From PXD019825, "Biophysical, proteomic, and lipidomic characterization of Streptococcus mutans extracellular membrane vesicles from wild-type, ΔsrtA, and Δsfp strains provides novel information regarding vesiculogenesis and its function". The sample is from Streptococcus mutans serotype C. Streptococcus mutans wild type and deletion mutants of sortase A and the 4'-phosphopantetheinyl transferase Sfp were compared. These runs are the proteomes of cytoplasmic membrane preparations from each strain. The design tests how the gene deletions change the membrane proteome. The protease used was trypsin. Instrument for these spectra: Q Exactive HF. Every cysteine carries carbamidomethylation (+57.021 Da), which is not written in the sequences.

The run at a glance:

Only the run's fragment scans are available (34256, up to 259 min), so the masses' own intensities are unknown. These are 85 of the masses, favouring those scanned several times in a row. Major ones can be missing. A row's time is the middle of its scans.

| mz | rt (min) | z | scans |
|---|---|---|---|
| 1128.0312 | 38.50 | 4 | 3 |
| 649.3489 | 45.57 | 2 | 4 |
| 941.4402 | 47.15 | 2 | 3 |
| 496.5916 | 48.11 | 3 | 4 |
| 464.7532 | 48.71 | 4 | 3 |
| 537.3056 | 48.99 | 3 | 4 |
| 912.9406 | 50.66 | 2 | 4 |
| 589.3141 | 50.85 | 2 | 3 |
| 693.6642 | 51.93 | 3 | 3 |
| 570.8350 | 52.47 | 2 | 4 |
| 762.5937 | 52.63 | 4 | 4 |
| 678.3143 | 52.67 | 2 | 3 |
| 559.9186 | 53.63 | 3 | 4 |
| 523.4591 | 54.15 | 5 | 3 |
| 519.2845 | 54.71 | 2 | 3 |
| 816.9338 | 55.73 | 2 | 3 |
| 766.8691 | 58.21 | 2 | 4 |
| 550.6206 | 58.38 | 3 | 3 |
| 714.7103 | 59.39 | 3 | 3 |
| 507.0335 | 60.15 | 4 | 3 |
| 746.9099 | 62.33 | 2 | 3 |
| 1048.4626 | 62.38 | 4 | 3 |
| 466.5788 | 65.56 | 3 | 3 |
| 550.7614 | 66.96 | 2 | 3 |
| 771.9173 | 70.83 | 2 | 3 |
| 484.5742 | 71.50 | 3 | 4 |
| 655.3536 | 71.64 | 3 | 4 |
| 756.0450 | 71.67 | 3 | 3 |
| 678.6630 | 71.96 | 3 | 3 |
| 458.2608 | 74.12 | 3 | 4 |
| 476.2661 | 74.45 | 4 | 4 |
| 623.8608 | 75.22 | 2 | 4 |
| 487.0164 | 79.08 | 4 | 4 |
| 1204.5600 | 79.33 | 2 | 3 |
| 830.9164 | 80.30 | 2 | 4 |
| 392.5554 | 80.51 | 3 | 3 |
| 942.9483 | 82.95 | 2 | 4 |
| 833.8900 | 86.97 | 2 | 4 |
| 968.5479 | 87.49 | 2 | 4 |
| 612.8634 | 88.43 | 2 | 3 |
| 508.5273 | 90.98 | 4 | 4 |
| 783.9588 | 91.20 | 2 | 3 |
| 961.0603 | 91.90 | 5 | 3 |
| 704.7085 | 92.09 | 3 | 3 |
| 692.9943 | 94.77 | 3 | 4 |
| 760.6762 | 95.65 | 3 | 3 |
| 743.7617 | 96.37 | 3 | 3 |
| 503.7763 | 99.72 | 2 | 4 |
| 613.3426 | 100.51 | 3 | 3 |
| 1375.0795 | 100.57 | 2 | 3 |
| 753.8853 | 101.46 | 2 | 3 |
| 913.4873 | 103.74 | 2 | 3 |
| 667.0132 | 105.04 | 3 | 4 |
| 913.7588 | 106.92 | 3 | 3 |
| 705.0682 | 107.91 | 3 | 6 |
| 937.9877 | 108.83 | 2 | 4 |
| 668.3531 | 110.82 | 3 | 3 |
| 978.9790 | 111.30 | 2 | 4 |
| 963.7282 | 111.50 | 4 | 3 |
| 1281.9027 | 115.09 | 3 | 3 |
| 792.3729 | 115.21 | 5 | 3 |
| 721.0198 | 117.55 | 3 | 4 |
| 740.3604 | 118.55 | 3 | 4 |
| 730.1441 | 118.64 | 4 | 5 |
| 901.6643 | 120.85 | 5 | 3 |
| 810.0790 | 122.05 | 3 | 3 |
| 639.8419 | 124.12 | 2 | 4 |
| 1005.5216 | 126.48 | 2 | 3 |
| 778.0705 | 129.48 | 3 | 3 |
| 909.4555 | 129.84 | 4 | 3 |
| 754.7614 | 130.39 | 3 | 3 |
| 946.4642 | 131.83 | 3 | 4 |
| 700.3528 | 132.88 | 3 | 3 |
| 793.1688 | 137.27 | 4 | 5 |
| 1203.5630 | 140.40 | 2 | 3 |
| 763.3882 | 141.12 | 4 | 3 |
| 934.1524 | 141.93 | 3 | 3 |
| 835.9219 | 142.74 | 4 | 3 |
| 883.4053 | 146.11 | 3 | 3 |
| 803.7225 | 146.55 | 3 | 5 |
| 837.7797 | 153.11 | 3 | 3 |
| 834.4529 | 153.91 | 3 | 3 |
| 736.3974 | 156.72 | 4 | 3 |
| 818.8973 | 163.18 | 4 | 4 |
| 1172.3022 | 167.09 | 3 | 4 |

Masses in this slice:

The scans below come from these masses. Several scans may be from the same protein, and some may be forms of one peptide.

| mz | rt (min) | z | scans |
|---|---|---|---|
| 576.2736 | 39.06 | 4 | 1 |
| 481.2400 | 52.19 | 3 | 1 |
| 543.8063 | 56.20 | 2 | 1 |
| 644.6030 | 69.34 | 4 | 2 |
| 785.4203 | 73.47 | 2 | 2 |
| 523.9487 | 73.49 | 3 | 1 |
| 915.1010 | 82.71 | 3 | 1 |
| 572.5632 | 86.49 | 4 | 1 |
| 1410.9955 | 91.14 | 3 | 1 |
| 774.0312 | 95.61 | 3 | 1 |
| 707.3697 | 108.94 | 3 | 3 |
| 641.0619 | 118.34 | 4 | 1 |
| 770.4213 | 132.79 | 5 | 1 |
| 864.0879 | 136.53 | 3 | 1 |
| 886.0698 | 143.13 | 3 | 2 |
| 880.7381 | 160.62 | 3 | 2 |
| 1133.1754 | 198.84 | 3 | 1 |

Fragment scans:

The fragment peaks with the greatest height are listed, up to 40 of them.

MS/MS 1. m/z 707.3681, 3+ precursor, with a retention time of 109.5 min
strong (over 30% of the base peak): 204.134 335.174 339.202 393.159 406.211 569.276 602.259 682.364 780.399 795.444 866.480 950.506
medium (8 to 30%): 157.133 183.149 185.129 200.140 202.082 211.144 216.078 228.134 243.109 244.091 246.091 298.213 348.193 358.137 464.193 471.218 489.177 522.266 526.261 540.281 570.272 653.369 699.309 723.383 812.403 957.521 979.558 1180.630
Proposed peptide: INQDMPLQSNIAILYAMGK
Probability correct: 99%
Close rivals: n/a
From: Endolytic murein transglycosylase (mltG, Q8DSP6)
Peaks accounted for: 204.134 (y2+) | 335.174 (y3+) | 406.211 (y4+) | 569.276 (y5+) | 682.364 (y6+) | 795.444 (y7+) | 866.480 (y8+) | 979.558 (y9+) | 1180.630 (y11+) | 228.134 (b2+) | 471.218 (b4+) | 602.259 (b5+) | 699.309 (b6+) | 812.403 (b7+) | 200.140 (a2+) | 157.133 (internal IA-CO) | 183.149 (internal PL-CO) | 185.129 (internal IA) | 202.082 (internal SN) | 211.144 (internal PL) | 243.109 (internal NQ) | 244.091 (internal QD) | 298.213 (internal IAI) | 339.202 (internal PLQ) | 348.193 (internal LYA) | 358.137 (internal NQD) | 489.177 (internal NQDM) | 540.281 (internal PLQSN)
Likely co-fragmented peptide: IKSDSDVLVVIGIGGSYLGAR [z=3] - 723.383 (y7+) | 780.399 (y8+) | 950.506 (y10+) | 957.521 (b9+)

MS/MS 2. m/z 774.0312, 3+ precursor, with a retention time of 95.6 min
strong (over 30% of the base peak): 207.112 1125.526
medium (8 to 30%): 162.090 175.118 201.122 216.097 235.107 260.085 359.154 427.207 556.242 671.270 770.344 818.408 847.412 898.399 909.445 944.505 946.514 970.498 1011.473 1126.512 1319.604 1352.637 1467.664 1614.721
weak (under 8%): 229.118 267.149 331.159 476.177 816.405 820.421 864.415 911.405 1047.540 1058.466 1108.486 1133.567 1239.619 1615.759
Proposed peptide: SFSGDVLFDNINLQVDEHDR
Probability correct: 99%
Close rivals: n/a
From: ABC transporter, ATP-binding protein (SMU_1431c, Q8DTC1)
Peaks accounted for: 175.118 (y1+) | 427.207 (y3+) | 556.242 (y4+) | 671.270 (y5+) | 770.344 (y6+) | 898.399 (y7+) | 1011.473 (y8+) | 1125.526 (y9+) | 1352.637 (y11+) | 1467.664 (y12+) | 1614.721 (y13+) | 864.415 (y14++) | 235.107 (b2+) | 1108.486 (y9-NH3+) | 476.177 (b5-H2O+) | 207.112 (a2+) | 260.085 (internal SGD) | 359.154 (internal SGDV)

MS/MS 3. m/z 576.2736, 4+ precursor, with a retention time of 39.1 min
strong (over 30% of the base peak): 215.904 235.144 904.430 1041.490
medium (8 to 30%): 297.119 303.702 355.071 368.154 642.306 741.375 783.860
Proposed peptide: YVEGAGAANTNNVHYVSGYSTK
Probability correct: 60%
Close rivals: n/a
From: ABC transporter substrate-binding protein (IGS65_000420, A0AAX1K2I9), if the peptide is right
Peaks accounted for: 642.306 (y6+) | 741.375 (y7+) | 904.430 (y8+) | 1041.490 (y9+) | 783.860 (y14-NH3++) | 235.144 (a2+)

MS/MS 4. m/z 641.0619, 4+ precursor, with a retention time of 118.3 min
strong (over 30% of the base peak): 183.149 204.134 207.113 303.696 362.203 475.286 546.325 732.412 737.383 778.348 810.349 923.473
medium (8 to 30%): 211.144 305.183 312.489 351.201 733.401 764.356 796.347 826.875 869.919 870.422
Proposed peptide: no reliable match

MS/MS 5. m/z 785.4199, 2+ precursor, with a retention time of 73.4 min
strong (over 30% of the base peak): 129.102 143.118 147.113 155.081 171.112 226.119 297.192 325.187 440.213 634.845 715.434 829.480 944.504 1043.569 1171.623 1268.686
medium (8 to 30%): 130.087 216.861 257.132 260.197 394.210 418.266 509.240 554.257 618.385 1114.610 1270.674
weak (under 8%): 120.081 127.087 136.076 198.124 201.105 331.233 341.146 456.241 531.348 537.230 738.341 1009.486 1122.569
Proposed peptide: GLMPGAVDNPSLSAIK
Probability correct: 99%
Close rivals: n/a
From: Endolytic murein transglycosylase (mltG, Q8DSP6)
Peaks accounted for: 147.113 (y1+) | 260.197 (y2+) | 331.233 (y3+) | 418.266 (y4+) | 531.348 (y5+) | 618.385 (y6+) | 715.434 (y7+) | 829.480 (y8+) | 944.504 (y9+) | 1043.569 (y10+) | 1114.610 (y11+) | 1171.623 (y12+) | 1268.686 (y13+) | 634.845 (y13++) | 171.112 (b2+) | 129.102 (y1-H2O+) | 130.087 (y1-NH3+) | 143.118 (a2+) | 127.087 (internal PG-CO) | 155.081 (internal PG) | 226.119 (internal PGA) | 325.187 (internal PGAV) | 440.213 (internal PGAVD) | 456.241 (internal PSLSA) | 554.257 (internal PGAVDN)

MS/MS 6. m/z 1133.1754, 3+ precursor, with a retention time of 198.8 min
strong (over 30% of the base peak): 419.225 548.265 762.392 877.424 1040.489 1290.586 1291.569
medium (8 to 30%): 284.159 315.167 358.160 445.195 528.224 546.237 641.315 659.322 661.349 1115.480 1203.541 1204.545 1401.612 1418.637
Proposed peptide: TSIEDLIDNMLAAMDTNMQSYYDTIESQGK
Probability correct: 90%
Close rivals: n/a
From: Endolytic murein transglycosylase (mltG, Q8DSP6)
Peaks accounted for: 419.225 (y4+) | 548.265 (y5+) | 661.349 (y6+) | 762.392 (y7+) | 877.424 (y8+) | 1040.489 (y9+) | 1203.541 (y10+) | 1290.586 (y11+) | 1418.637 (y12+) | 546.237 (b5+) | 659.322 (b6+) | 315.167 (y3-NH3+) | 1401.612 (y12-NH3+) | 284.159 (b3-H2O+) | 528.224 (b5-H2O+) | 641.315 (b6-H2O+) | 1115.480 (b10-NH3+) | 358.160 (internal IED) | 1204.545 (y10+ isotope)

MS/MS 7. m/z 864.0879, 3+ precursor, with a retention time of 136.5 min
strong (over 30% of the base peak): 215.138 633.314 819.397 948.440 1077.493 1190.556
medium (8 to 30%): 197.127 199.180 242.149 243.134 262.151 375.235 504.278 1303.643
Proposed peptide: ELESVQTEQLELLEEWEELSR isolated at M+1
Probability correct: 85%
Close rivals: ELESVQTEQ[+0.9840]LELLEEWEELSR (5%); ELESVQ[+0.9840]TEQLELLEEWEELSR (5%)
Either deamidation, or the instrument picked a heavier isotope.
From: ABC transporter, ATP-binding protein (SMU_1431c, Q8DTC1)
Peaks accounted for, taking the likeliest candidate: 262.151 (y2+) | 375.235 (y3+) | 504.278 (y4+) | 633.314 (y5+) | 819.397 (y6+) | 948.440 (y7+) | 1077.493 (y8+) | 1190.556 (y9+) | 1303.643 (y10+) | 243.134 (b2+) | 215.138 (a2+) | 242.149 (internal QL)

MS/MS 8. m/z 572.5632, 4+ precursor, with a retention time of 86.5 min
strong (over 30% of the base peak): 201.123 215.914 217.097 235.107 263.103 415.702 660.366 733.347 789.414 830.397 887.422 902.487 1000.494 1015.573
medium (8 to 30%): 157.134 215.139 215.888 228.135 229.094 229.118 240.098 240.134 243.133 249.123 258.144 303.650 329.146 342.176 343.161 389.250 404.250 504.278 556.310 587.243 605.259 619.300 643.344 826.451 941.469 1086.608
Proposed peptide: FDLNNIKENLAIIEQQKEK
Probability correct: 90%
Close rivals: n/a
From: Chemotaxis protein (IGS65_005815, A0AAX1K173)
Peaks accounted for: 404.250 (y3+) | 660.366 (y5+) | 789.414 (y6+) | 902.487 (y7+) | 1015.573 (y8+) | 1086.608 (y9+) | 263.103 (b2+) | 258.144 (y2-H2O+) | 643.344 (y5-NH3+) | 587.243 (b5-NH3+) | 235.107 (a2+) | 201.123 (internal DL-CO) | 215.139 (internal IE-CO) | 228.135 (internal LN) | 229.094 (internal NN) | 229.118 (internal DL) | 243.133 (internal IE) | 342.176 (internal LNN) | 343.161 (internal DLN)
Likely co-fragmented peptide: EFVNDILGPNDDITR [z=3] - 389.250 (y3+) | 504.278 (y4+) | 605.259 (b5+) | 619.300 (y5+) | 733.347 (y6+) | 830.397 (y7+) | 887.422 (y8+)

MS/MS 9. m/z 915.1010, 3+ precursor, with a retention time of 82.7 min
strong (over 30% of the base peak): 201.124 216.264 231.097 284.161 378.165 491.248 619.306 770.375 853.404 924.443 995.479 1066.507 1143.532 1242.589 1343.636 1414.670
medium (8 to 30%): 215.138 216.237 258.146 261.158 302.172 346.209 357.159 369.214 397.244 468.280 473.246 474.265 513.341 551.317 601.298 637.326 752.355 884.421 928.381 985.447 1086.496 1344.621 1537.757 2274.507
Proposed peptide: TEFLQPMQSGSPSSSLAAATN[+0.9840]YQAQK
Probability correct: 99%
Close rivals: n/a
From: ABC transporter, ATP-binding protein (SMU_1431c, Q8DTC1)
Peaks accounted for: 346.209 (y3+) | 474.265 (y4+) | 637.326 (y5+) | 752.355 (y6+) | 853.404 (y7+) | 924.443 (y8+) | 995.479 (y9+) | 1066.507 (y10+) | 1537.757 (y15+) | 231.097 (b2+) | 378.165 (b3+) | 491.248 (b4+) | 619.306 (b5+) | 258.146 (y2-NH3+) | 601.298 (b5-H2O+) | 201.124 (internal SL) | 261.158 (internal FL) | 357.159 (internal QPM)

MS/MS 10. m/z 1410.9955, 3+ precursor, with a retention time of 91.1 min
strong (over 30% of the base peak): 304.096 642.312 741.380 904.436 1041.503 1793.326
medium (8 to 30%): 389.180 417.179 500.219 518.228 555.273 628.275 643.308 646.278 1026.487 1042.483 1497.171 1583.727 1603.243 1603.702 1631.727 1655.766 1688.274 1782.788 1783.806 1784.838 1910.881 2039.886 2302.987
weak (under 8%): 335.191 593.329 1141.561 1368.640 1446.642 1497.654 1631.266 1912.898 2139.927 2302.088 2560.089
Proposed peptide: DMGLTQPILGPDGFN[+0.9840]DEKYVEGAGAANTNNVHYVSGYSTK
Probability correct: 40%
Close rivals: DMGLTQPILGPDGFNDEKYVEGAGAAN[+0.9840]TNNVHYVSGYSTK (25%); DMGLTQPILGPDGFNDEKYVEGAGAANTN[+0.9840]NVHYVSGYSTK (5%); DMGLTQPILGPDGFNDEKYVEGAGAANTNN[+0.9840]VHYVSGYSTK (5%)
The site of the modification is ambiguous.
From: ABC transporter substrate-binding protein (IGS65_000420, A0AAX1K2I9), if the peptide is right
Peaks accounted for, taking the likeliest candidate: 335.191 (y3+) | 555.273 (y5+) | 642.312 (y6+) | 741.380 (y7+) | 904.436 (y8+) | 1041.503 (y9+) | 1368.640 (y12+) | 1583.727 (y14+) | 1910.881 (y19+) | 2302.088 (y22+) | 1497.171 (y28++) | 1603.243 (y30++) | 1631.727 (y31++) | 1688.274 (y32++) | 1793.326 (y34++) | 304.096 (b3+) | 417.179 (b4+) | 518.228 (b5+) | 646.278 (b6+) | 1784.838 (y34-NH3++) | 500.219 (b5-H2O+) | 628.275 (b6-H2O+) | 1783.806 (b17-H2O+) | 1912.898 (b18-NH3+) | 1655.766 (b32-NH3++) | 593.329 (internal PILGPD)

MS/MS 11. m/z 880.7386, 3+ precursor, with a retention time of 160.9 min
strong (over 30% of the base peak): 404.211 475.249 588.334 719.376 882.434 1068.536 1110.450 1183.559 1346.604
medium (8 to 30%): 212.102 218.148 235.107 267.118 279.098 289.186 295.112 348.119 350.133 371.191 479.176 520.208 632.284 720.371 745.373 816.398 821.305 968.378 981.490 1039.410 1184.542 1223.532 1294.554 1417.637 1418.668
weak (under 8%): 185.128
Proposed peptide: YGEEPNMFAALAYDSVYMIADAAK
Probability correct: 99%
Close rivals: n/a
From: ABC transporter substrate-binding protein (IGS65_000420, A0AAX1K2I9)
Peaks accounted for: 218.148 (y2+) | 289.186 (y3+) | 404.211 (y4+) | 475.249 (y5+) | 588.334 (y6+) | 719.376 (y7+) | 882.434 (y8+) | 981.490 (y9+) | 1068.536 (y10+) | 1183.559 (y11+) | 1346.604 (y12+) | 1417.637 (y13+) | 350.133 (b3+) | 479.176 (b4+) | 821.305 (b7+) | 968.378 (b8+) | 1039.410 (b9+) | 1110.450 (b10+) | 1223.532 (b11+) | 1294.554 (b12+) | 185.128 (internal AL) | 212.102 (internal PN) | 235.107 (internal AY) | 279.098 (internal YD) | 295.112 (internal YM) | 371.191 (internal IADA) | 632.284 (internal PNMFAA)

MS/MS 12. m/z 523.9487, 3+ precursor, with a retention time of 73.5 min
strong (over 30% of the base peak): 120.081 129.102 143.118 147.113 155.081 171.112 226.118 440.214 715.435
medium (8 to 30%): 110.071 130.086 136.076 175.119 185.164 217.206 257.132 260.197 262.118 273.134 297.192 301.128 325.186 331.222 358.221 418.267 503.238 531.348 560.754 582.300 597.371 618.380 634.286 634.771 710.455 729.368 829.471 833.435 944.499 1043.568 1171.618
Same neutral mass as scan 5, at another charge and at about the same time. The peaks in common include scan 5's y4+, y5+, y6+, y7+, y8+, y9+, y10+ and y12+.
Proposed peptide: GLMPGAVDNPSLSAIK
Probability correct: 99%
Close rivals: n/a
From: Endolytic murein transglycosylase (mltG, Q8DSP6)
Peaks accounted for: 147.113 (y1+) | 260.197 (y2+) | 418.267 (y4+) | 531.348 (y5+) | 618.380 (y6+) | 715.435 (y7+) | 358.221 (y7++) | 829.471 (y8+) | 944.499 (y9+) | 1043.568 (y10+) | 1171.618 (y12+) | 171.112 (b2+) | 129.102 (y1-H2O+) | 130.086 (y1-NH3+) | 143.118 (a2+) | 226.118 (internal PGA) | 325.186 (internal PGAV) | 440.214 (internal PGAVD)

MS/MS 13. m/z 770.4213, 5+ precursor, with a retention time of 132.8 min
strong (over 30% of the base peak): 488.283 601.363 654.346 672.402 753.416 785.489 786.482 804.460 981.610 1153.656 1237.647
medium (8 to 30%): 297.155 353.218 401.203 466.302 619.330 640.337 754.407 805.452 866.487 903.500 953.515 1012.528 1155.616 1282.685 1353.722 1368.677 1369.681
Proposed peptide: unassigned

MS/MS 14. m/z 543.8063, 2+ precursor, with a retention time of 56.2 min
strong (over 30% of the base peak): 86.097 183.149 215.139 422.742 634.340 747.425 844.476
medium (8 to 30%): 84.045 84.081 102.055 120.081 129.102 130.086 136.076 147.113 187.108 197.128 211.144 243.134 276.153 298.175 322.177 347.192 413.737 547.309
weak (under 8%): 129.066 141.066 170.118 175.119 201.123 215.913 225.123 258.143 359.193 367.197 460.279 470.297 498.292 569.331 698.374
Proposed peptide: ELPLSSLAEK
Probability correct: 99%
Close rivals: n/a
From: Endolytic murein transglycosylase (mltG, Q8DSP6)
Peaks accounted for: 147.113 (y1+) | 276.153 (y2+) | 347.192 (y3+) | 460.279 (y4+) | 547.309 (y5+) | 634.340 (y6+) | 747.425 (y7+) | 844.476 (y8+) | 422.742 (y8++) | 243.134 (b2+) | 129.102 (y1-H2O+) | 130.086 (y1-NH3+) | 258.143 (y2-H2O+) | 413.737 (y8-H2O++) | 225.123 (b2-H2O+) | 322.177 (b3-H2O+) | 102.055 (a1+) | 215.139 (a2+) | 183.149 (internal LP-CO) | 201.123 (internal LS) | 211.144 (internal LP) | 298.175 (internal PLS) | 359.193 (internal SSLA) | 498.292 (internal PLSSL) | 569.331 (internal PLSSLA) | 84.045 (imm E-H2O) | 84.081 (imm K-NH3) | 86.097 (imm L/I)

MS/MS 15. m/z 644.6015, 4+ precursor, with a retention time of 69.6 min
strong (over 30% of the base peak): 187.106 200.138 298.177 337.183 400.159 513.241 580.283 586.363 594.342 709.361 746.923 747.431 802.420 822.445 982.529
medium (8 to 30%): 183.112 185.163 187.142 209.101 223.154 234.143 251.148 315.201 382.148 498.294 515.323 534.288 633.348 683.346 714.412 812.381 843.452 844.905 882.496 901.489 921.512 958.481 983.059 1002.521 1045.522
Proposed peptide: DFHIVAETGIHARPATLLVQTASK
Probability correct: 90%
Close rivals: n/a
From: Phosphocarrier protein HPr (ptsH, P45596)
Peaks accounted for: 234.143 (y2+) | 534.288 (y5+) | 633.348 (y6+) | 746.923 (y14++) | 498.294 (y14+++) | 882.496 (y17++) | 982.529 (y19++) | 400.159 (b3+) | 513.241 (b4+) | 683.346 (b6+) | 812.381 (b7+) | 382.148 (b3-H2O+) | 747.431 (y14++ isotope)

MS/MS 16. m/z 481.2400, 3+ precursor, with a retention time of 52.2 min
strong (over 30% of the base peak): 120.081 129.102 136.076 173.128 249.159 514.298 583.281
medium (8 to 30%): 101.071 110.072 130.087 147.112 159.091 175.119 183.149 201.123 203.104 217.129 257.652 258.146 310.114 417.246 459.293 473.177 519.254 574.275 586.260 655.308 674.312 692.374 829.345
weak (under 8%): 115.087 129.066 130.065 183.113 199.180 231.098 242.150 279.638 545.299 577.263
Proposed peptide: YIQVEIPSGSGNR + a sodium ion in place of a proton (+21.982 Da) (site open)
Probability correct: 90%
Close rivals: n/a
From: Endolytic murein transglycosylase (mltG, Q8DSP6)
Peaks accounted for: 175.119 (y1+) | 577.263 (y6+) | 674.312 (y7+) | 519.254 (y10++) | 583.281 (y11++) | 655.308 (b5+) | 574.275 (y11-H2O++) | 249.159 (a2+) | 101.071 (imm Q) | 136.076 (imm Y)

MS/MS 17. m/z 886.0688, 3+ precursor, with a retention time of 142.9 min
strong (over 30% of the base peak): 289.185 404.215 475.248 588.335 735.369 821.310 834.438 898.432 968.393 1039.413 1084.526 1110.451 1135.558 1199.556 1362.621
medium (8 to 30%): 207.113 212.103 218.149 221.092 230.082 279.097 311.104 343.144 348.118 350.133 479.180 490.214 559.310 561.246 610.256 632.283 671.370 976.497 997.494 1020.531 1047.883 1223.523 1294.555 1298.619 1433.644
Compared with scan 11, this peptide measures about 15.99 Da heavier. The peaks in common include that scan's b10+, b11+, b12+, y2+, y3+, y4+, y5+ and y6+. Moved by the same mass: scan 11's y7+ to 735.369, y8+ to 898.432, y9+ to 997.494, y10+ to 1084.526, y11+ to 1199.556.
Proposed peptide: YGEEPNMFAALAYDSVYM[+15.9949]IADAAK
Probability correct: 99%
Close rivals: n/a
From: ABC transporter substrate-binding protein (IGS65_000420, A0AAX1K2I9)
Peaks accounted for: 218.149 (y2+) | 289.185 (y3+) | 404.215 (y4+) | 475.248 (y5+) | 588.335 (y6+) | 735.369 (y7+) | 898.432 (y8+) | 997.494 (y9+) | 1084.526 (y10+) | 1199.556 (y11+) | 1362.621 (y12+) | 1433.644 (y13+) | 221.092 (b2+) | 350.133 (b3+) | 479.180 (b4+) | 821.310 (b7+) | 968.393 (b8+) | 1039.413 (b9+) | 1110.451 (b10+) | 1223.523 (b11+) | 1294.555 (b12+) | 671.370 (y7-CH4SO+) | 834.438 (y8-CH4SO+) | 1020.531 (y10-CH4SO+) | 1135.558 (y11-CH4SO+) | 1298.619 (y12-CH4SO+) | 212.103 (internal PN) | 279.097 (internal YD) | 311.104 (internal YM[+15.9949]) | 343.144 (internal PNM) | 490.214 (internal PNMF) | 561.246 (internal PNMFA) | 632.283 (internal PNMFAA)

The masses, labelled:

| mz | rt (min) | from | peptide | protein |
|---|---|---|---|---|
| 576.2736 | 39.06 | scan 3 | YVEGAGAANTNNVHYVSGYSTK (uncertain) | ABC transporter substrate-binding protein (A0AAX1K2I9), if the peptide is right |
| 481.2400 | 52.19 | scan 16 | YIQVEIPSGSGNR plus a sodium ion in place of a proton (+21.982 Da), site not determined | mltG |
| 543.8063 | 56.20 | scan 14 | ELPLSSLAEK | mltG |
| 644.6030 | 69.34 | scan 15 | DFHIVAETGIHARPATLLVQTASK | ptsH |
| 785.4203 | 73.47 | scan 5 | GLMPGAVDNPSLSAIK | mltG |
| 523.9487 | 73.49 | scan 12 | GLMPGAVDNPSLSAIK | mltG |
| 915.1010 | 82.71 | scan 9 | TEFLQPMQSGSPSSSLAAATN[+0.9840]YQAQK | ABC transporter, ATP-binding protein (Q8DTC1) |
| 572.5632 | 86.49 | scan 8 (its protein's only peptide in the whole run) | FDLNNIKENLAIIEQQKEK | Chemotaxis protein (A0AAX1K173) (rests on one peptide) |
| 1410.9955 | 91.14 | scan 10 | DMGLTQPILGPDGFN[+0.9840]DEKYVEGAGAANTNNVHYVSGYSTK (only a guess) | ABC transporter substrate-binding protein (A0AAX1K2I9), if the peptide is right |
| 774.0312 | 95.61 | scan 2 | SFSGDVLFDNINLQVDEHDR | ABC transporter, ATP-binding protein (Q8DTC1) |
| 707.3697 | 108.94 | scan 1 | INQDMPLQSNIAILYAMGK | mltG |
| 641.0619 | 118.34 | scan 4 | unlabelled | - |
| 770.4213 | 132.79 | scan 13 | unlabelled | - |
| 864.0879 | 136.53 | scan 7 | ELESVQTEQLELLEEWEELSR isolated at M+1 | ABC transporter, ATP-binding protein (Q8DTC1) |
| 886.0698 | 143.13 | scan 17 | YGEEPNMFAALAYDSVYM[+15.9949]IADAAK | ABC transporter substrate-binding protein (A0AAX1K2I9) |
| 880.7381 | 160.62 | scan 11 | YGEEPNMFAALAYDSVYMIADAAK | ABC transporter substrate-binding protein (A0AAX1K2I9) |
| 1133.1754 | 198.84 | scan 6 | TSIEDLIDNMLAAMDTNMQSYYDTIESQGK | mltG |

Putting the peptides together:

- Scans 1, 5, 6, 12, 14 and 16: 5 peptides of Endolytic murein transglycosylase (mltG, Q8DSP6). These scans cover residues 168-177, 280-292, 442-471, 504-522 and 550-565 of its 614 residues.
- Scans 2, 7 and 9: 3 peptides of ABC transporter, ATP-binding protein (SMU_1431c, Q8DTC1). These scans cover residues 12-31, 539-564 and 613-633 of its 637 residues.